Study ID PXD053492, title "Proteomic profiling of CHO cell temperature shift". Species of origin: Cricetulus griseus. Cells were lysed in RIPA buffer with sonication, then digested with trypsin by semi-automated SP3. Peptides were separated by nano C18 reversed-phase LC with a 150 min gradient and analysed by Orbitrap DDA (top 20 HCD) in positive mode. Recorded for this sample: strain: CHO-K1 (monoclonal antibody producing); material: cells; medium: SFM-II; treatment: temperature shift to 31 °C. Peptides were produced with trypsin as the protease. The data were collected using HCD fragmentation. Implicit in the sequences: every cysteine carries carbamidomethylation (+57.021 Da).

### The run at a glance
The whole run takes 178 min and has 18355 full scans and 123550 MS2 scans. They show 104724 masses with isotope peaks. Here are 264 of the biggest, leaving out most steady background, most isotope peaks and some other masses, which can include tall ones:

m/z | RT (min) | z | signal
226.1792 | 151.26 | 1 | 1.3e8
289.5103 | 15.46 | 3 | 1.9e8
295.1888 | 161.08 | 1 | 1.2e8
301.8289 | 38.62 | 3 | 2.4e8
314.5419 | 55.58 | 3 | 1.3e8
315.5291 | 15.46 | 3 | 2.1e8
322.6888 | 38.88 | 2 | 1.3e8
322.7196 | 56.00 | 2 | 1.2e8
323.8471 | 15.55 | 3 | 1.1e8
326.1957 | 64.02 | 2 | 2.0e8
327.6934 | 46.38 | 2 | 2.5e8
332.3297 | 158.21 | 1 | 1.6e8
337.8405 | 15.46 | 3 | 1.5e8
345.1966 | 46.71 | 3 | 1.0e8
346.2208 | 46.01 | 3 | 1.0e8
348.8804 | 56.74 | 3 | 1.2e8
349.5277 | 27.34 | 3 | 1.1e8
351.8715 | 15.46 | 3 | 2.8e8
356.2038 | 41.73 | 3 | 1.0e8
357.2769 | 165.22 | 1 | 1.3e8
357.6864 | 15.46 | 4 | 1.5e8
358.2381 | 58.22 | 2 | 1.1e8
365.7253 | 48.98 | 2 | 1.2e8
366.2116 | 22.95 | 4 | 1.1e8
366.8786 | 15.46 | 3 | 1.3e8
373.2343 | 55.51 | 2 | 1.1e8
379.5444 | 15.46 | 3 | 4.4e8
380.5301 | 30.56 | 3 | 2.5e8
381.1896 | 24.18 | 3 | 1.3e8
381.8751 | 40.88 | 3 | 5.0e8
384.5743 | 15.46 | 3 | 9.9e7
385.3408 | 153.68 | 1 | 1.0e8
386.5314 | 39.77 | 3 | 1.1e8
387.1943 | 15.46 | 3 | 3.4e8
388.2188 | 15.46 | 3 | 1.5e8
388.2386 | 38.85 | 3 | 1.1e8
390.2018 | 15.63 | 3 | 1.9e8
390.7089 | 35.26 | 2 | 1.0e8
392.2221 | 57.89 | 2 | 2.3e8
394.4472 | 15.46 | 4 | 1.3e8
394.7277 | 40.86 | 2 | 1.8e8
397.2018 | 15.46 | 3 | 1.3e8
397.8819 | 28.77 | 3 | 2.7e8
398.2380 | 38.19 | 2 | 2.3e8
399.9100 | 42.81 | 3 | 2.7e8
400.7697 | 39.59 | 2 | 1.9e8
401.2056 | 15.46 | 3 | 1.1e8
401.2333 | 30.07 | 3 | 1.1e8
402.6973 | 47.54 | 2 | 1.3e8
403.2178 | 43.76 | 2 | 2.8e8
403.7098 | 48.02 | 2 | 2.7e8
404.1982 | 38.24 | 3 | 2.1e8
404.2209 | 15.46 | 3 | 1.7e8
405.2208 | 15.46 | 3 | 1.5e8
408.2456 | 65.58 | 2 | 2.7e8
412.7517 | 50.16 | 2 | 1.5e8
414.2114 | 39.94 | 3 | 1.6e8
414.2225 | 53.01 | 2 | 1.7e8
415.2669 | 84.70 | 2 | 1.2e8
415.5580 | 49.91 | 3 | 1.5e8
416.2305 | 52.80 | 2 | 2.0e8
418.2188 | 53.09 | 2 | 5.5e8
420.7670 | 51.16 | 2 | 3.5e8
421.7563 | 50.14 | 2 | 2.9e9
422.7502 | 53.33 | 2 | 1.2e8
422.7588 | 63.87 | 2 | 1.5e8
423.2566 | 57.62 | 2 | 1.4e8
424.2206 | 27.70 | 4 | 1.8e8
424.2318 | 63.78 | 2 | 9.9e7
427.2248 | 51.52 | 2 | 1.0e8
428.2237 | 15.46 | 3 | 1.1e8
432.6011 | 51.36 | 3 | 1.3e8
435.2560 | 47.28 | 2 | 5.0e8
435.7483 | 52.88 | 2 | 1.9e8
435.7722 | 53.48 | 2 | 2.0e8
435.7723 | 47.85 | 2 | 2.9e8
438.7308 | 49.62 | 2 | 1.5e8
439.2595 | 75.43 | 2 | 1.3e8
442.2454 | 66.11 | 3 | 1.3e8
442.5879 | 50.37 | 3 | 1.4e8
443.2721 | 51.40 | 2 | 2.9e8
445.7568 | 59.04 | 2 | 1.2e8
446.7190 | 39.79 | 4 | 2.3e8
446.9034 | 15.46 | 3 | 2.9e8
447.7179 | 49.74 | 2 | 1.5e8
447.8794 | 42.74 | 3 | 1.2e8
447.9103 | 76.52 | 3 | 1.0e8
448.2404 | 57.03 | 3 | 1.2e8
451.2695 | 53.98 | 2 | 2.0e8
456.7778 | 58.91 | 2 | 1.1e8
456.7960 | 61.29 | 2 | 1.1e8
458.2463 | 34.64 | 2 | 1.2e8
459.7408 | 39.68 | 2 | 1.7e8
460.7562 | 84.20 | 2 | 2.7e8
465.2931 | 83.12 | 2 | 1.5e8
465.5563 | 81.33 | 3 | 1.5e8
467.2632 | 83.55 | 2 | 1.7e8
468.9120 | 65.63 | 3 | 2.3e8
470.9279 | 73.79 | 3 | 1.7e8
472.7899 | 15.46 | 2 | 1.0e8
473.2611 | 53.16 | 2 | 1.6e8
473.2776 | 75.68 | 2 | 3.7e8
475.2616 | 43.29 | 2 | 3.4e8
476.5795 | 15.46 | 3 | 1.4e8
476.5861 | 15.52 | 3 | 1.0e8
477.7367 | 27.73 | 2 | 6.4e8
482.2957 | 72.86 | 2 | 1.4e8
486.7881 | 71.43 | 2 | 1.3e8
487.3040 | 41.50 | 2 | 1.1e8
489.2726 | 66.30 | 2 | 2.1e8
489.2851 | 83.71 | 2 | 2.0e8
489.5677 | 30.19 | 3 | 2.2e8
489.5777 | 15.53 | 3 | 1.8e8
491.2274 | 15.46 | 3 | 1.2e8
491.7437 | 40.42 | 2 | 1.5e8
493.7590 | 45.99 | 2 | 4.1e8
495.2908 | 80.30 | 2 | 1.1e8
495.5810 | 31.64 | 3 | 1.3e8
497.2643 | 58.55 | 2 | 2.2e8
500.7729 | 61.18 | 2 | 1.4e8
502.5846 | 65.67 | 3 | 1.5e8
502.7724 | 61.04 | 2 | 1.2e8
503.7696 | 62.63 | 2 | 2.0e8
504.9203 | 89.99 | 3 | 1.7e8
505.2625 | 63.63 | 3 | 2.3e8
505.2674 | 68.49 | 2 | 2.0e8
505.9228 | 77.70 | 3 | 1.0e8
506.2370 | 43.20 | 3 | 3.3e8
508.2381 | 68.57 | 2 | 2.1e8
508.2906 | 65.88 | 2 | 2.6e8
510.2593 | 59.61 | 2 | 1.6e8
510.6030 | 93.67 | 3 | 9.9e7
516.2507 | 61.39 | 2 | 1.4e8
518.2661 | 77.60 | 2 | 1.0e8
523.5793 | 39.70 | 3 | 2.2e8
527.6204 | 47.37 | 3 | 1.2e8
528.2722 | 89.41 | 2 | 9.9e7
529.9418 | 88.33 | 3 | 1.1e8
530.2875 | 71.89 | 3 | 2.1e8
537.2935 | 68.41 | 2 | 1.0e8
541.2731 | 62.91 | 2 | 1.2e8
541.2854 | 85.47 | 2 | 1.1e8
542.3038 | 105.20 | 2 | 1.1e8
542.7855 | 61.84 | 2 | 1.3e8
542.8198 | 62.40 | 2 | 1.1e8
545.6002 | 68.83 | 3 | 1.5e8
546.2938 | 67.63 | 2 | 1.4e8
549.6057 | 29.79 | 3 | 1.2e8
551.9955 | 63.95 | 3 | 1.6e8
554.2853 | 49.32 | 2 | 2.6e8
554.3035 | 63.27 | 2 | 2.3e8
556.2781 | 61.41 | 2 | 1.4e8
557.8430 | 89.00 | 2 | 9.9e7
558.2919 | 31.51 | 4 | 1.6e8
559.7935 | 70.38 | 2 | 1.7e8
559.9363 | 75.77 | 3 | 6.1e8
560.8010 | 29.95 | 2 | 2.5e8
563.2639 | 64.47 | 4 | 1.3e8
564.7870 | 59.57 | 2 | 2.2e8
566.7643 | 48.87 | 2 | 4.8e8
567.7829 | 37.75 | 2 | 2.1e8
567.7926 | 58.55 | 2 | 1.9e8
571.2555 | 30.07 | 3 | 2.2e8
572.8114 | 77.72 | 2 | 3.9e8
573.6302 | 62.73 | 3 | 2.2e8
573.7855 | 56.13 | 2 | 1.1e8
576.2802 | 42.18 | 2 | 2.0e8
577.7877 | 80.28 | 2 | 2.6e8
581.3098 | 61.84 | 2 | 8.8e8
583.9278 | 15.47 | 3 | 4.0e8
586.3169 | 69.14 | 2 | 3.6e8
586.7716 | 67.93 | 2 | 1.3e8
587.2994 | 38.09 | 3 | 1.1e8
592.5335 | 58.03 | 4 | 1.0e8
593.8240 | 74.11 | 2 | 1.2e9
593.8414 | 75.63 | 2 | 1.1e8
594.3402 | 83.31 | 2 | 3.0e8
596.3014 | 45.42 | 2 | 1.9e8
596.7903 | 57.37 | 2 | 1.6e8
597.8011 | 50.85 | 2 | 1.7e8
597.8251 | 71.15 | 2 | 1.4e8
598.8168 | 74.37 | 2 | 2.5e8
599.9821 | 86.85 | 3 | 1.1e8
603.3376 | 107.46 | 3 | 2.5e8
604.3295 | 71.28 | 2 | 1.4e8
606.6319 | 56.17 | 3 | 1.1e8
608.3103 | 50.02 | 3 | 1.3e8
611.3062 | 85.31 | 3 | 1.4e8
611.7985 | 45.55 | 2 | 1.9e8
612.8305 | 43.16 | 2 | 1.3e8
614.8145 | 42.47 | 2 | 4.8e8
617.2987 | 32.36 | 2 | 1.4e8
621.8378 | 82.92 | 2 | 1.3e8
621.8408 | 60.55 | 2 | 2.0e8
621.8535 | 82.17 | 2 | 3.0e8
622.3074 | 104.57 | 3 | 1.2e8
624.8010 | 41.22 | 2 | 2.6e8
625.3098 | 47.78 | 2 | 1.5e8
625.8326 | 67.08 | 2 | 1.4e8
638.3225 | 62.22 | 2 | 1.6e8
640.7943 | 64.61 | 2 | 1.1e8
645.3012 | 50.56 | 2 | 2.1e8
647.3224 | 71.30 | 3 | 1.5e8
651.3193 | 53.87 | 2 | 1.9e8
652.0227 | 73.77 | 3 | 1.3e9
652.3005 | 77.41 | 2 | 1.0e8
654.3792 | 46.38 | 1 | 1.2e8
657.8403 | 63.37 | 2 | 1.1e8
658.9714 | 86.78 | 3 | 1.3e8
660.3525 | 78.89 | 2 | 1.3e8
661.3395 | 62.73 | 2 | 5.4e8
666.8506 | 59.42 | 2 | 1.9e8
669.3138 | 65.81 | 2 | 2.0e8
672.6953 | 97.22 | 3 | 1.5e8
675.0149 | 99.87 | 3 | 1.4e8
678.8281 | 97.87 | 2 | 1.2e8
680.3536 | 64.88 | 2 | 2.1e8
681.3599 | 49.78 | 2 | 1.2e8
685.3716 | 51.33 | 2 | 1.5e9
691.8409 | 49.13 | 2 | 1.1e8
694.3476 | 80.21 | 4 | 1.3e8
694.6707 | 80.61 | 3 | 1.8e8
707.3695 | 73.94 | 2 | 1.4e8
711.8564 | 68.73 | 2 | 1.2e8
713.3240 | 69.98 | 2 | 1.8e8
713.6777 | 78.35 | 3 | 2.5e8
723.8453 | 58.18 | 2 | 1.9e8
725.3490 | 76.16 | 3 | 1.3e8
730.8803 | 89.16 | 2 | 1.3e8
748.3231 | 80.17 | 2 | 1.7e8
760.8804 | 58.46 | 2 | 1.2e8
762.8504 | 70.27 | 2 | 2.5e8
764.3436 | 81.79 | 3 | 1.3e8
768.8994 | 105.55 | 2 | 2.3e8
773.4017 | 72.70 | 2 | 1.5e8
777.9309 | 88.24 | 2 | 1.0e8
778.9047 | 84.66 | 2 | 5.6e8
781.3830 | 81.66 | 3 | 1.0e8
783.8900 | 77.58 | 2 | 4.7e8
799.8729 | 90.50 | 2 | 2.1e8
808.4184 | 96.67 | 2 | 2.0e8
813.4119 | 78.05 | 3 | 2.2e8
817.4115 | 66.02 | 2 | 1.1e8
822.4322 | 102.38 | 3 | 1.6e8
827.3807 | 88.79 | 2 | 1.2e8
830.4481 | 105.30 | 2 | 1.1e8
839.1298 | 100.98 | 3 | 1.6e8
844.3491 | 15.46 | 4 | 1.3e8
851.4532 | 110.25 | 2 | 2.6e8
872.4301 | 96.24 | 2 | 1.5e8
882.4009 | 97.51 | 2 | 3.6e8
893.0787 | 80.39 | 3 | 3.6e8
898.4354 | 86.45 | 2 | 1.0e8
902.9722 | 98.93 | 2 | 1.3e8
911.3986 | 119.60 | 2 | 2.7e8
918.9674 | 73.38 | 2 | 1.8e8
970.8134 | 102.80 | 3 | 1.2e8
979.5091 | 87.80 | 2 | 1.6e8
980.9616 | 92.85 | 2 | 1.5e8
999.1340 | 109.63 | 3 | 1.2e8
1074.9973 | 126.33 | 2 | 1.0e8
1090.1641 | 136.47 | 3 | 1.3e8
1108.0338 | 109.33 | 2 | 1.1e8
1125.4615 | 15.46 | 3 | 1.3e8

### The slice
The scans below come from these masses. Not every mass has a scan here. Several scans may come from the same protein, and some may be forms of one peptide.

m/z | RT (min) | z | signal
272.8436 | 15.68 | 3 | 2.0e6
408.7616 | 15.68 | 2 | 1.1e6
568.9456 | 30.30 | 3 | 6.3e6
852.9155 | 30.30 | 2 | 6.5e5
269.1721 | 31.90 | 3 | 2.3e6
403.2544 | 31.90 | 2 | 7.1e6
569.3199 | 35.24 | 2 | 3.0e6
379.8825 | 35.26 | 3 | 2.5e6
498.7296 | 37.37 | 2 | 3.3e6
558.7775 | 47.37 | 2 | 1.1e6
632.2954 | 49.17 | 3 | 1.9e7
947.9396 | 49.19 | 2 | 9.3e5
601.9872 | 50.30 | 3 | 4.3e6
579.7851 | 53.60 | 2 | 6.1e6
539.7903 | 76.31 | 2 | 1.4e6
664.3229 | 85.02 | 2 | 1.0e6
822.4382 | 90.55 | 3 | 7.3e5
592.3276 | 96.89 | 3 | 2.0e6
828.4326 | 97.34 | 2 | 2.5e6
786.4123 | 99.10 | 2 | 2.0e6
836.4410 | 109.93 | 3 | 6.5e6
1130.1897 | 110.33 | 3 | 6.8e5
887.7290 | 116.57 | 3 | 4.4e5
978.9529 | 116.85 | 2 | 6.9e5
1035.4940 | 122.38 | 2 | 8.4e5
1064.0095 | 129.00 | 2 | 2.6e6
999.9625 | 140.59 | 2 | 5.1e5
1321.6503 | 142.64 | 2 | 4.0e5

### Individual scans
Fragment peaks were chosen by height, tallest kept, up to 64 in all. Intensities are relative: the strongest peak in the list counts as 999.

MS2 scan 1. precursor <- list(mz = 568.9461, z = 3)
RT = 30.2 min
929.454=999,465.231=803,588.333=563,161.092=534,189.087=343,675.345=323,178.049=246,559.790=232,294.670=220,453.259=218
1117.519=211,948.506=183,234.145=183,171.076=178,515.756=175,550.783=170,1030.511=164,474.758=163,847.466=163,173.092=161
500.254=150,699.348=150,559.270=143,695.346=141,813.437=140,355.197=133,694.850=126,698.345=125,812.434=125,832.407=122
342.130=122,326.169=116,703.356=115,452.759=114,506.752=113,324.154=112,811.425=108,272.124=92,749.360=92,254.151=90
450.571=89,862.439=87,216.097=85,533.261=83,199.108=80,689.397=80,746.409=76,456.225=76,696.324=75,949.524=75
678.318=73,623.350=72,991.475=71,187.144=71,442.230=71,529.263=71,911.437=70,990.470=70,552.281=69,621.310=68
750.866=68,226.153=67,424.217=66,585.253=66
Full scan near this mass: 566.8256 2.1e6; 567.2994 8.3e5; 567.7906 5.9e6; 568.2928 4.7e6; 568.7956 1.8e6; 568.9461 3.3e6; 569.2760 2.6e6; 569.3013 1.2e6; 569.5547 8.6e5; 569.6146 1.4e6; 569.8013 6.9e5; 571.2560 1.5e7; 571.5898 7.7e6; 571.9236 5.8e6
First choice: TSQGTLSTPEDPKESK [firm, 99%]
Matched peaks: 161.092: a2, 171.076: b2-H2O, 173.092: y3-H2O++, 189.087: b2, 199.108: TP internal, 216.097: SQ internal, 226.153: PK internal, 234.145: y2, 294.670: y5++, 342.130: PED internal, 355.197: PKE internal, 442.230: PKES internal, 456.225: y8-H2O++, 465.231: y8++, 506.752: y9-H2O++, 515.756: y9++, 559.270: y10++, 588.333: y5, 694.850: y13++, 695.346: y13++ iso1, 696.324: PEDPKE internal, 703.356: y6, 832.407: y7, 911.437: y8-H2O, 929.454: y8, 1030.511: y9

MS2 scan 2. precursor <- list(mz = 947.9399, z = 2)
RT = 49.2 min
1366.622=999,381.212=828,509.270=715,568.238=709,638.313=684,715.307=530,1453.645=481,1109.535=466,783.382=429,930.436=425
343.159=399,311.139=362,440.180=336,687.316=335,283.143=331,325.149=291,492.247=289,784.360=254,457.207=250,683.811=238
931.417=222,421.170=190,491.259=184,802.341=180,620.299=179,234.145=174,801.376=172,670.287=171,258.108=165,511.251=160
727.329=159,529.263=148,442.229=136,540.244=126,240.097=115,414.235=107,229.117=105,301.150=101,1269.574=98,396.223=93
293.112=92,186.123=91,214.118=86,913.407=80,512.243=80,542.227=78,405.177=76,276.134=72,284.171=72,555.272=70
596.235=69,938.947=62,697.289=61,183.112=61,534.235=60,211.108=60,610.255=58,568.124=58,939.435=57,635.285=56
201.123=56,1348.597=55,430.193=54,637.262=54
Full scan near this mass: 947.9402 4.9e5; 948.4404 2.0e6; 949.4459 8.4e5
First choice: EVNVSPCPTQPCELHK [firm, 99%]
Matched peaks: 201.123: a2, 211.108: b2-H2O, 229.117: b2, 284.171: y2, 301.150: NVS internal, 325.149: b3-H2O, 343.159: b3, 414.235: a4, 442.229: b4, 509.270: y4-NH3, 511.251: b5-H2O, 529.263: b5, 555.272: y9++, 635.285: y10++, 683.811: y11++, 727.329: y12++, 783.382: y6, 938.947: parent-H2O++, 939.435: parent-NH3++, 1109.535: y9, 1269.574: y10, 1348.597: y11-H2O, 1366.622: y11, 1453.645: y12

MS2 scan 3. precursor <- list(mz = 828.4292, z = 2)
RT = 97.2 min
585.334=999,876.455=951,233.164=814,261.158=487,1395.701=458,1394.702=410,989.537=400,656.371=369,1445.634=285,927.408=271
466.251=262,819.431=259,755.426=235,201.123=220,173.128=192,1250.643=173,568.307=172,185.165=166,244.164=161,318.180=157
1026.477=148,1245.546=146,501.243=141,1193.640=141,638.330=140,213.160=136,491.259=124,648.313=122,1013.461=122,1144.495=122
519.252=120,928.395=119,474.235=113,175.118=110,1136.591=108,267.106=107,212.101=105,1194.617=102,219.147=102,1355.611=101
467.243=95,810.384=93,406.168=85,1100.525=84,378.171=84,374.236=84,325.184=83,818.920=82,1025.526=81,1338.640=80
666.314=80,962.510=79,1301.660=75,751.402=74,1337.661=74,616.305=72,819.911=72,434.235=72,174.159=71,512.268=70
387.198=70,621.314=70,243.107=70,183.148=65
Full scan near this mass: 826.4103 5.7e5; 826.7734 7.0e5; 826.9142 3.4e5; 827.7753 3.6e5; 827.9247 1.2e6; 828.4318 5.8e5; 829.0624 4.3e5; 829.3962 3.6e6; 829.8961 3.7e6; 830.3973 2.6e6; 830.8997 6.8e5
First choice: unidentified
Part of the spectrum fits: FLGSGGFIGYAPNLNK (2+), giving 261.158: b2, 318.180: b3, 585.334: y5, 656.371: y6, 819.431: y7, 876.455: y8, 989.537: y9, 1394.702: b14

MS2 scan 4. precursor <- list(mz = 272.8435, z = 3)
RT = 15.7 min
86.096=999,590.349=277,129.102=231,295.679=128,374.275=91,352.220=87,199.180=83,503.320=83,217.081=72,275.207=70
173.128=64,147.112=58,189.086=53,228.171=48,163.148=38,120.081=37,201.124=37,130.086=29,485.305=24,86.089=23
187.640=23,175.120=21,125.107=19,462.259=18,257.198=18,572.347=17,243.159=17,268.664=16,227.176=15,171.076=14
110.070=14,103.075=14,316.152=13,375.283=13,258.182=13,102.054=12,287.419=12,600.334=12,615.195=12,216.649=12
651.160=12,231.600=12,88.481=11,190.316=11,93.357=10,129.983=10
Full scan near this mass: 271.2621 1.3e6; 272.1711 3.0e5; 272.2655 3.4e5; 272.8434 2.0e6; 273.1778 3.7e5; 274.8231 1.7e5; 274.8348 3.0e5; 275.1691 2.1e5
First choice: LLSEVKK [firm, 99%]
Matched peaks: 86.096: imm. L/I, 102.054: imm. E, 129.102: y1-H2O, 130.086: y1-NH3, 147.112: y1, 173.128: LS-CO internal, 187.640: y3++, 189.086: SE-CO internal, 199.180: a2, 201.124: LS internal, 217.081: SE internal, 227.176: b2, 228.171: VK internal, 243.159: y4-H2O++, 257.198: y2-H2O, 258.182: y2-NH3, 275.207: y2, 295.679: y5++, 316.152: SEV internal, 352.220: y6++, 374.275: y3, 485.305: y4-H2O, 503.320: y4, 590.349: y5

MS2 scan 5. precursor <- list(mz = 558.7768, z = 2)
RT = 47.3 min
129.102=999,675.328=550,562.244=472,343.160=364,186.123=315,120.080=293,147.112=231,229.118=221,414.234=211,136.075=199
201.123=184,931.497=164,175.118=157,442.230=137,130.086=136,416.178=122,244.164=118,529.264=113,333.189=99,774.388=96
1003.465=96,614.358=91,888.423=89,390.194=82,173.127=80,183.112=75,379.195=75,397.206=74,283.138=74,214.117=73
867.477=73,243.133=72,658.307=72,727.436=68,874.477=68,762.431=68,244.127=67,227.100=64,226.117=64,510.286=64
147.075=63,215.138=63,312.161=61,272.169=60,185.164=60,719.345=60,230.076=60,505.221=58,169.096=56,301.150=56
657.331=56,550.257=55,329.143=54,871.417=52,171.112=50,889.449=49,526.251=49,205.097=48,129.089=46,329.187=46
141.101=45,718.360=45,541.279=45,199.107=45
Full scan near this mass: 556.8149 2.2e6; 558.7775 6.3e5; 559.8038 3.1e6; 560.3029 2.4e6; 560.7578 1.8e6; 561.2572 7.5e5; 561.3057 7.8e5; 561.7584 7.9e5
First choice: LDNVLGDKDQ [firm, 99%]
Matched peaks: 147.075: y1, 201.123: a2, 229.118: b2, 301.150: GDK internal, 329.143: DNV internal, 343.160: b3, 390.194: y3, 414.234: a4, 416.178: GDKD internal, 442.230: b4, 505.221: y4, 562.244: y5, 658.307: y6-NH3, 675.328: y6, 774.388: y7, 871.417: y8-NH3, 1003.465: y9

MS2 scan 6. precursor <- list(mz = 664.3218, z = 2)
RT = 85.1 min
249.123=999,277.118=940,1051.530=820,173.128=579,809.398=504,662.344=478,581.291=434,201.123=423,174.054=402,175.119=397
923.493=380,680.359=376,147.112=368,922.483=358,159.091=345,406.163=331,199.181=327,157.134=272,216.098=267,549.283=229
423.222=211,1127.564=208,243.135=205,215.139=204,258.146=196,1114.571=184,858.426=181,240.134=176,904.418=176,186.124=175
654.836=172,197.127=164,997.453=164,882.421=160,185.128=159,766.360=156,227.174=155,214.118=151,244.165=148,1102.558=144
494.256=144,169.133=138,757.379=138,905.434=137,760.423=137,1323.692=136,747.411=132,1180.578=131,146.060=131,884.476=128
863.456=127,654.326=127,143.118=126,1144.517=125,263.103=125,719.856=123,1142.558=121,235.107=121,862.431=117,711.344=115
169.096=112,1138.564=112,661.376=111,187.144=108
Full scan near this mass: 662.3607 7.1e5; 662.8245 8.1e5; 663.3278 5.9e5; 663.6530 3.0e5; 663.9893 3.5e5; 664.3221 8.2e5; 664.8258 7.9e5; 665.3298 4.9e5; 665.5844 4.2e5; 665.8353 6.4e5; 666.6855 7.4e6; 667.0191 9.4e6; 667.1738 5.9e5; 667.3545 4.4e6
First choice: FEELEVSAFEK [firm, 99%]
Matched peaks: 147.112: y1, 215.139: EL-CO internal, 243.135: EL internal, 249.123: a2, 258.146: y2-H2O, 277.118: b2, 406.163: b3, 423.222: y3, 494.256: y4, 581.291: y5, 662.344: y6-H2O, 680.359: y6, 809.398: y7, 905.434: b8, 922.483: y8, 923.493: y8 iso1, 1051.530: y9, 1180.578: y10

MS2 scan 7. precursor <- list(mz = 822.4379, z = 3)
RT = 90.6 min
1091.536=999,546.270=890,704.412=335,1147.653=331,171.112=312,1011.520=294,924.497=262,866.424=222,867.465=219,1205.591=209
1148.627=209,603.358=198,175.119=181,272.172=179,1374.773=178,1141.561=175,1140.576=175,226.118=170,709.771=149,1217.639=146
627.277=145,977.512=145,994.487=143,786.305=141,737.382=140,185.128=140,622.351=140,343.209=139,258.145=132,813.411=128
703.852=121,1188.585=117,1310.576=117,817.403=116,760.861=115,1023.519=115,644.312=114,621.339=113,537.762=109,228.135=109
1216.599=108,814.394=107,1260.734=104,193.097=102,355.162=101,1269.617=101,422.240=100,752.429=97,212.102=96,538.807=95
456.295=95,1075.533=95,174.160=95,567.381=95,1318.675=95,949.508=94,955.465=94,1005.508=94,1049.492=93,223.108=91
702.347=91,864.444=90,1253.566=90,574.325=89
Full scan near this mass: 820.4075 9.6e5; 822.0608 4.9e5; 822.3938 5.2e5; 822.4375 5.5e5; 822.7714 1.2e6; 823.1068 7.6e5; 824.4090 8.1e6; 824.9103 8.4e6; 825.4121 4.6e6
First choice: AVLDGPAKPNLALNPQEDSLFQK [firm, 99%]
Matched peaks: 171.112: b2, 185.128: LA internal, 212.102: PN internal, 226.118: PQ internal, 228.135: NL internal, 258.145: y2-NH3, 355.162: PQE internal, 422.240: y3, 537.762: y9-NH3++, 538.807: b11++, 546.270: y9++, 574.325: b12++, 622.351: y5, 737.382: y6, 752.429: b8, 866.424: y7, 994.487: y8, 1091.536: y9, 1147.653: b12, 1205.591: y10, 1260.734: b13, 1318.675: y11, 1374.773: b14

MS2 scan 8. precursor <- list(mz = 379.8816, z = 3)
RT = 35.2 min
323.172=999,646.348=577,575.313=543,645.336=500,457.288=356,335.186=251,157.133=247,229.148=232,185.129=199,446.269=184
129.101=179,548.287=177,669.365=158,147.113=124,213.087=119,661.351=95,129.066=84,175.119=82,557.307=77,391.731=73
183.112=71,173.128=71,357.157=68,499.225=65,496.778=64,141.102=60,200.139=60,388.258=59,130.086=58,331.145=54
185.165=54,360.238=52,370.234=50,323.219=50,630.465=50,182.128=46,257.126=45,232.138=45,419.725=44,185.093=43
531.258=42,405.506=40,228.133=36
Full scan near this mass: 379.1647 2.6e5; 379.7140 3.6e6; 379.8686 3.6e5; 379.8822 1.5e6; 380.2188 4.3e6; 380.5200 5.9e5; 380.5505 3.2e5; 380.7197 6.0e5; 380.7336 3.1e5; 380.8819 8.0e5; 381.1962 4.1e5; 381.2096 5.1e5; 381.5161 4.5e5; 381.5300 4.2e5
First choice: GAQVLPDPGKR [firm, 99%]
Matched peaks: 129.066: b2, 175.119: y1, 229.148: y4++, 257.126: b3, 335.186: y6++, 360.238: y3, 391.731: y7++, 457.288: y4, 496.778: y9-NH3++, 669.365: y6

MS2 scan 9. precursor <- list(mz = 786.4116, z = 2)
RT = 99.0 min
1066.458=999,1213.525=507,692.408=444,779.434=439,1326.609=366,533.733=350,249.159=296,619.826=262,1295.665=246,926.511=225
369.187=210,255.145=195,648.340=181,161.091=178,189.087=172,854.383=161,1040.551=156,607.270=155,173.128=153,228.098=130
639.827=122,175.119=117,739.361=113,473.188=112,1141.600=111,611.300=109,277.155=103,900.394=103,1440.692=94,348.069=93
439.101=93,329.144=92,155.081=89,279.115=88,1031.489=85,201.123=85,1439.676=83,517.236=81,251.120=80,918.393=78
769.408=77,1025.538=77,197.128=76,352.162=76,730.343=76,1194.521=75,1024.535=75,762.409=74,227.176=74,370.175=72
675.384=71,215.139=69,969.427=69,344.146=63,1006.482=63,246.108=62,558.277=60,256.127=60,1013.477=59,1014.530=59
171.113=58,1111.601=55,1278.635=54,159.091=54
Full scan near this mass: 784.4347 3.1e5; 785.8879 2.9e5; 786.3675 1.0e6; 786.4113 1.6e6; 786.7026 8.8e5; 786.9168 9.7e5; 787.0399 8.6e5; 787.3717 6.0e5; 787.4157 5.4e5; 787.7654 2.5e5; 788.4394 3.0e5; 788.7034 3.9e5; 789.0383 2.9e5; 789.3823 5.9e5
First choice: LYGPTNFSPIINHV [firm, 99%]
Matched peaks: 249.159: a2, 255.145: y2, 256.127: GPT internal, 277.155: b2, 352.162: y3-NH3, 369.187: y3, 619.826: y11++, 639.827: y12-NH3++, 648.340: y12++, 675.384: y6-NH3, 692.408: y6, 762.409: y7-NH3, 779.434: y7, 926.511: y8, 1040.551: y9, 1141.600: y10, 1278.635: y12-NH3, 1295.665: y12

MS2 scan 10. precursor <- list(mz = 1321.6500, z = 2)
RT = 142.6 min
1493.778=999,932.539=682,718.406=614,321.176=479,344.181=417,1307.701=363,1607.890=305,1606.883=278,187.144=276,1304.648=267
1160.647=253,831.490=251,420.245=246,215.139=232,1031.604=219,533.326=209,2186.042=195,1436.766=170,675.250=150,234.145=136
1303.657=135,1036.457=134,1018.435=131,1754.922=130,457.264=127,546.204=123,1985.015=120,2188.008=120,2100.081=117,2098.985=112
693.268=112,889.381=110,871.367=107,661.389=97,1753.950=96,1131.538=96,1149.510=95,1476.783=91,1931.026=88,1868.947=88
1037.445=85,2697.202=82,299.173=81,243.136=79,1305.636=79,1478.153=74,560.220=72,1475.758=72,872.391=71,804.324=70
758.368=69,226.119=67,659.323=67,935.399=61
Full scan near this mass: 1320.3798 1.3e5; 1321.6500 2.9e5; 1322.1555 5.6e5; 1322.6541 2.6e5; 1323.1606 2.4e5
First choice: TIELSDDDFLGEFEVTLGQIVSSK [firm, 99%]
Matched peaks: 187.144: a2, 215.139: b2, 234.145: y2, 299.173: LGQ internal, 321.176: y3, 344.181: b3, 420.245: y4, 457.264: b4, 533.326: y5, 659.323: b6, 661.389: y6, 718.406: y7, 831.490: y8, 871.367: b8-H2O, 889.381: b8, 932.539: y9, 1018.435: b9-H2O, 1031.604: y10, 1036.457: b9, 1160.647: y11, 1307.701: y12, 1436.766: y13, 1475.758: y14-H2O, 1493.778: y14, 1606.883: y15, 1607.890: y15 iso1, 1753.950: y16, 1868.947: y17, 2098.985: y19, 2186.042: y20

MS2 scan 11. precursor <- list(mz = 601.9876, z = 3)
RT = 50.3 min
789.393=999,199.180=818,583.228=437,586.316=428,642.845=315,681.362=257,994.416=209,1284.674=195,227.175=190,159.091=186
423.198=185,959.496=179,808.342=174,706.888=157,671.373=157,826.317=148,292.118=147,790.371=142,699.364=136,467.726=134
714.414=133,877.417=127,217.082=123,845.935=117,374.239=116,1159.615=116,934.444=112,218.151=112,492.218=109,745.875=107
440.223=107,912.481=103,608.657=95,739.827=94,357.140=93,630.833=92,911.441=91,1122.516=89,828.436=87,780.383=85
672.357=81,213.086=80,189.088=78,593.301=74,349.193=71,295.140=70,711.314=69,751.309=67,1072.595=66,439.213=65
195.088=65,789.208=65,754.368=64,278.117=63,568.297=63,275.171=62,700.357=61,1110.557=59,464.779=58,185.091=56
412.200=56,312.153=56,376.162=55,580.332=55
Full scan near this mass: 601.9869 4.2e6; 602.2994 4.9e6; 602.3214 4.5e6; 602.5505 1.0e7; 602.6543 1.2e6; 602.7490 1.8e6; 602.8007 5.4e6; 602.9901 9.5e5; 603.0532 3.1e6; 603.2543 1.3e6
First choice: LISETTSICKPEQVAK [firm, 99%]
Matched peaks: 199.180: a2, 218.151: y2, 227.175: b2, 630.833: y11++, 671.373: y6, 672.357: y12-H2O++, 681.362: y12++, 745.875: y13++, 780.383: y14-H2O++, 789.393: y14++, 845.935: y15++, 959.496: y8, 1072.595: y9, 1159.615: y10

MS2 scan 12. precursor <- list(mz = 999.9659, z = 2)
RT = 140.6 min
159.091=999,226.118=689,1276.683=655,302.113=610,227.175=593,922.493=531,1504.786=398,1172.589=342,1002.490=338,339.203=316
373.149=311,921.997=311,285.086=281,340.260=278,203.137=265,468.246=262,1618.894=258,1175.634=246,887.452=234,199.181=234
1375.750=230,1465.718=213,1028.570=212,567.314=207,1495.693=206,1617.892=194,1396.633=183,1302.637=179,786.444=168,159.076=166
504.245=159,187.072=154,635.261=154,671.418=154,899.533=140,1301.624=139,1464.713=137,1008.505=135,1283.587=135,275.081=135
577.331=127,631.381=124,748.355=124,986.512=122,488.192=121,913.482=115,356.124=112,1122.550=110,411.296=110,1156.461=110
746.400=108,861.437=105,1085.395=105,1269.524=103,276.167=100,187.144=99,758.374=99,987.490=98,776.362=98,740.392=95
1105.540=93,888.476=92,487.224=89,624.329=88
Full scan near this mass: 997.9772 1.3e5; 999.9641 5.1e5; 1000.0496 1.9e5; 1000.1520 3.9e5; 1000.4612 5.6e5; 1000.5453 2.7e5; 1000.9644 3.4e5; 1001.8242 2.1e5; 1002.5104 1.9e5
First choice: LLLAGYDDFNCNVWDAL [firm, 99%]
Matched peaks: 159.091: imm. W, 199.181: a2, 203.137: y2, 227.175: b2, 340.260: b3, 373.149: WDA internal, 411.296: b4, 488.192: NCNV internal, 504.245: y4, 631.381: b6, 746.400: b7, 861.437: b8, 1008.505: b9, 1122.550: b10, 1396.633: b12, 1495.693: b13

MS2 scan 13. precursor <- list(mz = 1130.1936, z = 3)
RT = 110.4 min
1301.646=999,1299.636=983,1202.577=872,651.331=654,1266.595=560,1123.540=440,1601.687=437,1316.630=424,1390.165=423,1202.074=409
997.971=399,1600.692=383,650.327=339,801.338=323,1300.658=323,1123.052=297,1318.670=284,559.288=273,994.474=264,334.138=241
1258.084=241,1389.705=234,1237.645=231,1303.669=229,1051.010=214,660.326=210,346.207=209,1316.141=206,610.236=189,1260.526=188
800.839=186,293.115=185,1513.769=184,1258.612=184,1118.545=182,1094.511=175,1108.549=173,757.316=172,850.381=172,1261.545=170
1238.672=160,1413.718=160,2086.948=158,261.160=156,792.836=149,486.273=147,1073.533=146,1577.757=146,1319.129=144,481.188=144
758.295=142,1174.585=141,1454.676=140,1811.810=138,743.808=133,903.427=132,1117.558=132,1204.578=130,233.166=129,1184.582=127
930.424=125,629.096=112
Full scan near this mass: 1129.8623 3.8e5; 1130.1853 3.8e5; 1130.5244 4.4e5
First choice: STYEEFVEGTGSLEEDTTLPEGLKDWNQGR with an M+1 precursor [good, 90%]
Matched peaks: 334.138: b3-H2O, 481.188: b4, 610.236: b5, 650.327: y11++, 660.326: y5, 757.316: b6, 903.427: y7, 994.474: y17++, 1051.010: y18++, 1073.533: y9, 1094.511: y19++, 1123.052: y20++, 1184.582: y10-H2O, 1202.074: y22++, 1202.577: y10, 1258.084: y23-NH3++, 1266.595: y23++, 1299.636: y11, 1316.141: y24++, 1513.769: y13

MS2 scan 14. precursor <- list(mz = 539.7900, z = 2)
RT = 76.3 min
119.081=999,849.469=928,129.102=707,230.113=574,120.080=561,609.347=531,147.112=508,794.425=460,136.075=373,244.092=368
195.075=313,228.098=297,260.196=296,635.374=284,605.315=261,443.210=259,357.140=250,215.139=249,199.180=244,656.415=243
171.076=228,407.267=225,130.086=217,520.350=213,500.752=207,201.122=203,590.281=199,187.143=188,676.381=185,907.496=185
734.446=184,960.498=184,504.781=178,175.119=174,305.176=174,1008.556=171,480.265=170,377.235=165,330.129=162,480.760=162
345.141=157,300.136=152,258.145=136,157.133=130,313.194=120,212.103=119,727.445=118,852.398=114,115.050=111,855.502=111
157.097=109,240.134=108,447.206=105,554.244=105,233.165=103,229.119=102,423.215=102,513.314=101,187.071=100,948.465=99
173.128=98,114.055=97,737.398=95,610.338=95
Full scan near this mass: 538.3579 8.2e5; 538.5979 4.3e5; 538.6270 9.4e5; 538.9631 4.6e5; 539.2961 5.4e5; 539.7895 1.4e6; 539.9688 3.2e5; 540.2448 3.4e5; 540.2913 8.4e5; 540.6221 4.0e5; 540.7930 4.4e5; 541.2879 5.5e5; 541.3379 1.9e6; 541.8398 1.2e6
First choice: TQDVDLFIK [firm, 99%]
Matched peaks: 120.080: imm. F, 129.102: y1-H2O, 130.086: y1-NH3, 147.112: y1, 212.103: b2-H2O, 230.113: b2, 260.196: y2, 330.129: DVD internal, 345.141: b3, 407.267: y3, 443.210: DVDL internal, 480.265: y8-H2O++, 480.760: y8-NH3++, 520.350: y4, 635.374: y5, 734.446: y6, 849.469: y7, 960.498: y8-NH3

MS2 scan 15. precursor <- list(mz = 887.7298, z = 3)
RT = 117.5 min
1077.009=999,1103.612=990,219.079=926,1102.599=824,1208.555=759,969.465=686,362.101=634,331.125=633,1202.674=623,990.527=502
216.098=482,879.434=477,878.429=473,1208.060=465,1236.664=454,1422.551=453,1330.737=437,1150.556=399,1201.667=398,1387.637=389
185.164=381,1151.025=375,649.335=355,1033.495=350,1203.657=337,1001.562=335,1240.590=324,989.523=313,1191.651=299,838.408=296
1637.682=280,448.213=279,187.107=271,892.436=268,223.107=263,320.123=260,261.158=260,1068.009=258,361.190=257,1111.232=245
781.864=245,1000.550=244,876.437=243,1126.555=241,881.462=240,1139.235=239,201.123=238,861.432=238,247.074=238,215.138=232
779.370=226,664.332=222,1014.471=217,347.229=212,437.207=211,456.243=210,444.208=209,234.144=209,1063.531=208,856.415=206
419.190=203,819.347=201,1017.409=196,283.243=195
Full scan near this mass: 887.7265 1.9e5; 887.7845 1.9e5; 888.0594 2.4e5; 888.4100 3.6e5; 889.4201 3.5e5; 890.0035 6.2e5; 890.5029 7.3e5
First choice: DMDFSQYVIRGDDEEWNDVLSK [good, 90%]
Matched peaks: 215.138: y4-NH3++, 219.079: a2, 234.144: y2, 247.074: b2, 347.229: y3, 362.101: b3, 781.864: y13++, 838.408: y14++, 861.432: y7, 879.434: y15-NH3++, 969.465: y16++, 1033.495: y17++, 1068.009: y18-H2O++, 1077.009: y18++, 1150.556: y19++, 1208.060: y20++, 1208.555: y20++ iso1

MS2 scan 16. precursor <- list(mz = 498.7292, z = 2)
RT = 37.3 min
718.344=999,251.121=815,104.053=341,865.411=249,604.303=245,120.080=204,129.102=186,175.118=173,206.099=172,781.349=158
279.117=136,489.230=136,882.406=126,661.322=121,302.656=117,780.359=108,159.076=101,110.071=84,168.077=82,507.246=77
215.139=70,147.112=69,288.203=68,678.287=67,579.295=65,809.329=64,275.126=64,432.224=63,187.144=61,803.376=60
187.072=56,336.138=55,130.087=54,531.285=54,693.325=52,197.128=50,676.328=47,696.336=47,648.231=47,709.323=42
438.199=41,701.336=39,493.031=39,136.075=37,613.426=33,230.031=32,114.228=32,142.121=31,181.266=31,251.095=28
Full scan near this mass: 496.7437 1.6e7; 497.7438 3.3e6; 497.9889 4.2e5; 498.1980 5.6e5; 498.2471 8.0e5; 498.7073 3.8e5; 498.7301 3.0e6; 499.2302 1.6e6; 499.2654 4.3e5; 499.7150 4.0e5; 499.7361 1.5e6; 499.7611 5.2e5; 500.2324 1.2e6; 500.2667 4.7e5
First choice: MFGGPGTSSR [firm, 99%]
Matched peaks: 104.053: imm. M, 120.080: imm. F, 159.076: GT internal, 175.118: y1, 251.121: a2, 279.117: b2, 302.656: y6++, 336.138: b3, 432.224: y4-H2O, 507.246: y5, 604.303: y6, 661.322: y7, 718.344: y8, 865.411: y9

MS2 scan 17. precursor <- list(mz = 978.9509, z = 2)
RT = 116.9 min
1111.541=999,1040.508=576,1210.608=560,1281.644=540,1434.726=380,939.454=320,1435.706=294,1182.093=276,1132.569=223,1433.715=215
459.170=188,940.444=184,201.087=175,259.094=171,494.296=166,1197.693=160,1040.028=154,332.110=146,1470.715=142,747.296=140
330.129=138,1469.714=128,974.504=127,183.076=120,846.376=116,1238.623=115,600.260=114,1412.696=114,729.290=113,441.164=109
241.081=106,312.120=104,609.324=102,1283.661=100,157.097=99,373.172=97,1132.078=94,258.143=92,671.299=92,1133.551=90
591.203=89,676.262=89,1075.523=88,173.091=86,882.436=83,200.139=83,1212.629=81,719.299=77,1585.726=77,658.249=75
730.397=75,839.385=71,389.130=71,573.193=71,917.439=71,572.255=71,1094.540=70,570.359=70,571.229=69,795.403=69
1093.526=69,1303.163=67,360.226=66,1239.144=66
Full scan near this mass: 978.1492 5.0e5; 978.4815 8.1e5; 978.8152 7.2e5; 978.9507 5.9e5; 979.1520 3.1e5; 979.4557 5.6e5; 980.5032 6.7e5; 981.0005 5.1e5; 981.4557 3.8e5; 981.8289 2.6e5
First choice: GVTDDGMAVATGSWDSFLK [firm, 99%]
Matched peaks: 157.097: b2, 173.091: AT internal, 258.143: b3, 332.110: TDD internal, 373.172: b4, 389.130: TDDG internal, 494.296: y4, 609.324: y5, 658.249: b7-H2O, 676.262: b7, 719.299: a8, 729.290: b8-H2O, 747.296: b8, 795.403: y6, 846.376: b9, 882.436: y7, 939.454: y8, 1040.508: y9, 1093.526: y10-H2O, 1111.541: y10, 1210.608: y11, 1281.644: y12, 1412.696: y13, 1469.714: y14, 1470.715: y14 iso1

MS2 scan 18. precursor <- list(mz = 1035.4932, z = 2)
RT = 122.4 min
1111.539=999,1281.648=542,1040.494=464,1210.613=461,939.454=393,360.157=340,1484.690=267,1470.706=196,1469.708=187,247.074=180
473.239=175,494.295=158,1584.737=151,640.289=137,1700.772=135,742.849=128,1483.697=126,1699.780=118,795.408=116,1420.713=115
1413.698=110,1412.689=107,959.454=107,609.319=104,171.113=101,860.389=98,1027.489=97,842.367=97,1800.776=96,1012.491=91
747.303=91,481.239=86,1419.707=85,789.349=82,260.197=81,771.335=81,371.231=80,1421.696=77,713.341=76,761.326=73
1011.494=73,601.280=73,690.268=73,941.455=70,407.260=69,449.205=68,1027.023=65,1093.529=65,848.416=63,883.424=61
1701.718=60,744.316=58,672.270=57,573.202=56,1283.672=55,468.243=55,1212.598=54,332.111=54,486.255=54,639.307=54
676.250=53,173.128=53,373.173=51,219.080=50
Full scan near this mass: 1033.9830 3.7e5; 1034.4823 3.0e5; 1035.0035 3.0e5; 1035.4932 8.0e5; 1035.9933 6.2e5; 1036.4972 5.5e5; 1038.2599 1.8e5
Against scan 17, the neutral mass is about 113.08 Da heavier. The peaks in common include that scan's y6, y8, y9, y10, y11, y12, y13 and y14. Shifted by that mass: scan 17's b3 to 371.231 (b4 here), b4 to 486.255 (b5 here), b7 to 789.349 (b8 here), b8 to 860.389 (b9 here), b9 to 959.454 (b10 here).
First choice: LGVTDDGMAVATGSWDSFLK [firm, 99%]
Matched peaks: 171.113: b2, 260.197: y2, 332.111: TDD internal, 371.231: b4, 373.173: GVTD internal, 407.260: y3, 468.243: b5-H2O, 486.255: b5, 494.295: y4, 601.280: b6, 609.319: y5, 640.289: b7-H2O, 771.335: b8-H2O, 789.349: b8, 795.408: y6, 842.367: b9-H2O, 860.389: b9, 939.454: y8, 941.455: b10-H2O, 959.454: b10, 1012.491: b11-H2O, 1040.494: y9, 1093.529: y10-H2O, 1111.539: y10, 1210.613: y11, 1281.648: y12, 1412.689: y13, 1413.698: y13 iso1, 1469.708: y14, 1470.706: y14 iso1, 1584.737: y15, 1699.780: y16, 1700.772: y16 iso1, 1800.776: y17

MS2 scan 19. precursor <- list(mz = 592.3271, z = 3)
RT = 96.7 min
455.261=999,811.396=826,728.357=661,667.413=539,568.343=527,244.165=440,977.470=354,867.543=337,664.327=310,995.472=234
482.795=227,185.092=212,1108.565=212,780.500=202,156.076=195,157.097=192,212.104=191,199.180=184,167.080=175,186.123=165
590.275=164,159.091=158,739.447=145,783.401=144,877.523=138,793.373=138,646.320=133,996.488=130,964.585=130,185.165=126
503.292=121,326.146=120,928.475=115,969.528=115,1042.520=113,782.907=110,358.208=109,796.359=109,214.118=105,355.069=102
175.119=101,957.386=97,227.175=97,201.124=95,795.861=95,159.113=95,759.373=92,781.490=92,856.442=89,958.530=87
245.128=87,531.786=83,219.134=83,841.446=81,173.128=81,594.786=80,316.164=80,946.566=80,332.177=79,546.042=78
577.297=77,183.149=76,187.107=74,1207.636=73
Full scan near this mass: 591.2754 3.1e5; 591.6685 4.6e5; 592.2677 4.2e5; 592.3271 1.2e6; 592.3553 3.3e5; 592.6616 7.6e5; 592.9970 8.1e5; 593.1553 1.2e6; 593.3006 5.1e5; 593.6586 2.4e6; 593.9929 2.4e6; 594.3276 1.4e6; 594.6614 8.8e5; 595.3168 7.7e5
First choice: KGIDYSFPSLVLPNPK [firm, 99%]
Matched peaks: 157.097: PS-CO internal, 167.080: PS-H2O internal, 173.128: SL-CO internal, 185.092: PS internal, 186.123: b2, 201.124: SL internal, 212.104: PN internal, 244.165: y2, 245.128: FP internal, 358.208: y3, 455.261: y4, 482.795: y9++, 568.343: y5, 577.297: b5, 646.320: b6-H2O, 664.327: b6, 667.413: y6, 780.500: y7, 783.401: a7, 811.396: b7, 946.566: y9-H2O, 964.585: y9, 977.470: b9-H2O, 1108.565: b10, 1207.636: b11

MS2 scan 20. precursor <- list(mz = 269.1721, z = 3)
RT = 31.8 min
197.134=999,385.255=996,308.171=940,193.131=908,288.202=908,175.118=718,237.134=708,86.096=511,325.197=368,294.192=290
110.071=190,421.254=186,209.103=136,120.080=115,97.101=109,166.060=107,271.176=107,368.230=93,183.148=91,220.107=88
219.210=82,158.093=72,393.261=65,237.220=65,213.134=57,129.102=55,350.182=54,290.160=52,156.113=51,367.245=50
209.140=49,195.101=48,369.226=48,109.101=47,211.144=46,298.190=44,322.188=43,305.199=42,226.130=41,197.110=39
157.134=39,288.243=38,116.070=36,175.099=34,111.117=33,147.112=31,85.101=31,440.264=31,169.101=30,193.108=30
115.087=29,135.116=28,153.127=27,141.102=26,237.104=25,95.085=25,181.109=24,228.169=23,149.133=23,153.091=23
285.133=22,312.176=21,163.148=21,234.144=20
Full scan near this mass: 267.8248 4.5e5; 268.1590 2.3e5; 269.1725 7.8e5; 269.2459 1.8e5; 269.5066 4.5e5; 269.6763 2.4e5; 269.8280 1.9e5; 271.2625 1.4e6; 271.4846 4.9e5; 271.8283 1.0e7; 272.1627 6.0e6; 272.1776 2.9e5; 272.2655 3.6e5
First choice: VHAIPLR [firm, 99%]
Matched peaks: 86.096: imm. L/I, 110.071: imm. H, 158.093: y1-NH3, 175.118: y1, 181.109: HA-CO internal, 183.148: IP-CO internal, 193.131: y3++, 209.103: HA internal, 209.140: a2, 211.144: IP internal, 237.134: b2, 271.176: y2-NH3, 288.202: y2, 290.160: b3-H2O, 308.171: b3, 322.188: HAI internal, 367.245: y3-H2O, 368.230: y3-NH3, 385.255: y3, 393.261: a4, 421.254: b4

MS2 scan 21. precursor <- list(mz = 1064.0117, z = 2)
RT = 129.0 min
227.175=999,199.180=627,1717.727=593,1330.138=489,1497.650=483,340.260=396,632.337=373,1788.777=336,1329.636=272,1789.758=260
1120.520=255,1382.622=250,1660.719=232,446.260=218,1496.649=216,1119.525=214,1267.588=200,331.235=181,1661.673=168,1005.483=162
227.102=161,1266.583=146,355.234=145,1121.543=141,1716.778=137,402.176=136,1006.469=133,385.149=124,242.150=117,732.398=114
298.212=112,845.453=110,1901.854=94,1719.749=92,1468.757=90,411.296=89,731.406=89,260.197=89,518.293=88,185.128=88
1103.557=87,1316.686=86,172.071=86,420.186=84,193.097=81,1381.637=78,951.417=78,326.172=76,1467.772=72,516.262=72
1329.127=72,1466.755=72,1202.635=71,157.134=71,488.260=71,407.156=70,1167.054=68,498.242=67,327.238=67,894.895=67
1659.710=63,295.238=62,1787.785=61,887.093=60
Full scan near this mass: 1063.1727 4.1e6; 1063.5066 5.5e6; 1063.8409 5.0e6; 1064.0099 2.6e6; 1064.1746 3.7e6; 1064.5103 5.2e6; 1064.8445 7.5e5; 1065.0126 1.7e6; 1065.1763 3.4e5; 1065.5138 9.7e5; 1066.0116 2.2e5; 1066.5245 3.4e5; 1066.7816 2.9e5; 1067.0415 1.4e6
Compared with scan 12, the neutral mass is about 128.09 Da heavier. Recurring here: scan 12's b2, b3 and b4. Moved by the same mass: scan 12's y2 to 331.235 (y3 here), y4 to 632.337 (y5 here).
First choice: LLLAGYDDFNCNVWDALK [firm, 99%]
Matched peaks: 199.180: a2, 227.175: b2, 242.150: LAG internal, 260.197: y2, 298.212: LLA internal, 331.235: y3, 340.260: b3, 355.234: LLAG internal, 407.156: AGYD internal, 411.296: b4, 446.260: y4, 632.337: y5, 731.406: y6, 845.453: y7, 1005.483: y8, 1119.525: y9, 1120.520: y9 iso1, 1266.583: y10, 1267.588: y10 iso1, 1496.649: y12, 1659.710: y13, 1787.785: y15

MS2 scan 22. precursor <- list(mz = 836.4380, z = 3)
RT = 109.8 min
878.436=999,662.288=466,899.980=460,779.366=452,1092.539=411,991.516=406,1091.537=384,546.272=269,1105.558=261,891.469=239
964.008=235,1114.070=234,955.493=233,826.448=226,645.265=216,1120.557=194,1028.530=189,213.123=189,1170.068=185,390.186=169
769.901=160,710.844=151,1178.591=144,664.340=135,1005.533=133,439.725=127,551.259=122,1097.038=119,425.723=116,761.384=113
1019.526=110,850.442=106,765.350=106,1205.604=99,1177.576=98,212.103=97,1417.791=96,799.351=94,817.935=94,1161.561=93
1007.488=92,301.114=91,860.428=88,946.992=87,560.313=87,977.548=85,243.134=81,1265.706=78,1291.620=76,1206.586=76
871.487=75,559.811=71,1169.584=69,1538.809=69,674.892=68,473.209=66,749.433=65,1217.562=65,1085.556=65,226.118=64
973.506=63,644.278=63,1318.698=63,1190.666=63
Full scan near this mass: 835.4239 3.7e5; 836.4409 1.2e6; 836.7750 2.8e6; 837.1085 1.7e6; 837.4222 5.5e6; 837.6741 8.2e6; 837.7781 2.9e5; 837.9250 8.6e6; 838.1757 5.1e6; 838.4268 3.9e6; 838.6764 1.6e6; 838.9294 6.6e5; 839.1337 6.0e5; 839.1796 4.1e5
Against scan 7, the neutral mass is about 42.00 Da heavier. Recurring here: scan 7's y9 and y9++. Shifted by that mass, divided by the ion's charge: scan 7's b11++ to 559.811.
First choice: (+42.01)-AVLDGPAKPNLALNPQEDSLFQK [tentative, 60%]
Matched peaks: 213.123: b2, 546.272: y9++, 559.811: b11++, 560.313: b11++ iso1, 1005.533: b10, 1091.537: y9, 1092.539: y9 iso1

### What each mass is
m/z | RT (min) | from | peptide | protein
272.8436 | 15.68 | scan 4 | LLSEVKK | Actr1a
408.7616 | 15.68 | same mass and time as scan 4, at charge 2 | LLSEVKK | Actr1a
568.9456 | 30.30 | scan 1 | TSQGTLSTPEDPKESK | Nifk
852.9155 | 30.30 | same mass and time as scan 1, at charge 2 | TSQGTLSTPEDPKESK | Nifk
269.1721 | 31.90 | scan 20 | VHAIPLR | GNB1
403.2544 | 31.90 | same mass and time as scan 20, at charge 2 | VHAIPLR | GNB1
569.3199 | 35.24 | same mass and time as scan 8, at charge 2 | GAQVLPDPGKR | Nifk
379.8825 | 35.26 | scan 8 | GAQVLPDPGKR | Nifk
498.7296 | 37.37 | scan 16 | MFGGPGTSSR | Vim
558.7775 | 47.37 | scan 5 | LDNVLGDKDQ | Sepsecs
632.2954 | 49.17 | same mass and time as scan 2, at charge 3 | EVNVSPCPTQPCELHK | Npc2
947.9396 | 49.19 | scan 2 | EVNVSPCPTQPCELHK | Npc2
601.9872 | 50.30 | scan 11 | LISETTSICKPEQVAK | Kdsr
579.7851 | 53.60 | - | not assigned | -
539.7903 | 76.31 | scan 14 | TQDVDLFIK | Sepsecs
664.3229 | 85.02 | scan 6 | FEELEVSAFEK | Kdsr
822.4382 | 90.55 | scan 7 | AVLDGPAKPNLALNPQEDSLFQK | Nifk
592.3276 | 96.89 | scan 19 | KGIDYSFPSLVLPNPK | Nifk
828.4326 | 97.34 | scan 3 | not assigned | -
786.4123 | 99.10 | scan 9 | LYGPTNFSPIINHV | Cpne3
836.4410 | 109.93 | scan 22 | (+42.01)-AVLDGPAKPNLALNPQEDSLFQK (uncertain) | Nifk, if the peptide is right
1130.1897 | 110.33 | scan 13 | STYEEFVEGTGSLEEDTTLPEGLKDWNQGR with an M+1 precursor | AFG3-like protein 1 (G3GRP9)
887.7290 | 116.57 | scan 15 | DMDFSQYVIRGDDEEWNDVLSK | Nat10
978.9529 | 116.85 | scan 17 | GVTDDGMAVATGSWDSFLK | GNB1
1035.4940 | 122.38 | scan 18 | LGVTDDGMAVATGSWDSFLK | GNB1
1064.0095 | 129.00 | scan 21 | LLLAGYDDFNCNVWDALK | GNB1
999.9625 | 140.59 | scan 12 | LLLAGYDDFNCNVWDAL | GNB1
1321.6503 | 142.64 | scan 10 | TIELSDDDFLGEFEVTLGQIVSSK | Cpne3

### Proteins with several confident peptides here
- Scans 1, 7, 8 and 19: 4 peptides of MKI67 FHA domain-interacting nucleolar phosphoprotein (Nifk, G3H134). These scans cover residues 2-24, 179-194 and 197-223 of its 321 residues. Scan 22 may belong here too.
- Scans 5 and 14: 2 peptides of O-phosphoseryl-tRNA(Sec) selenium transferase (Sepsecs, A0A8C2MZL5). These scans cover residues 444-452 and 491-500 of its 500 residues.
- Scans 6 and 11: 2 peptides of 3-ketodihydrosphingosine reductase (Kdsr, G3HD45). These scans cover residues 130-140 and 237-252 of its 332 residues.
- Scans 9 and 10: 2 peptides of Copine-3 (Cpne3, G3I9G3). These scans cover residues 86-109 and 391-404 of its 533 residues.
- Scans 12, 17, 18, 20 and 21: 5 peptides of Guanine nucleotide-binding protein G(I)/G(S)/G(T) subunit beta-1 (GNB1, Q6TMK6). These scans cover residues 90-96, 284-301 and 318-337 of its 340 residues.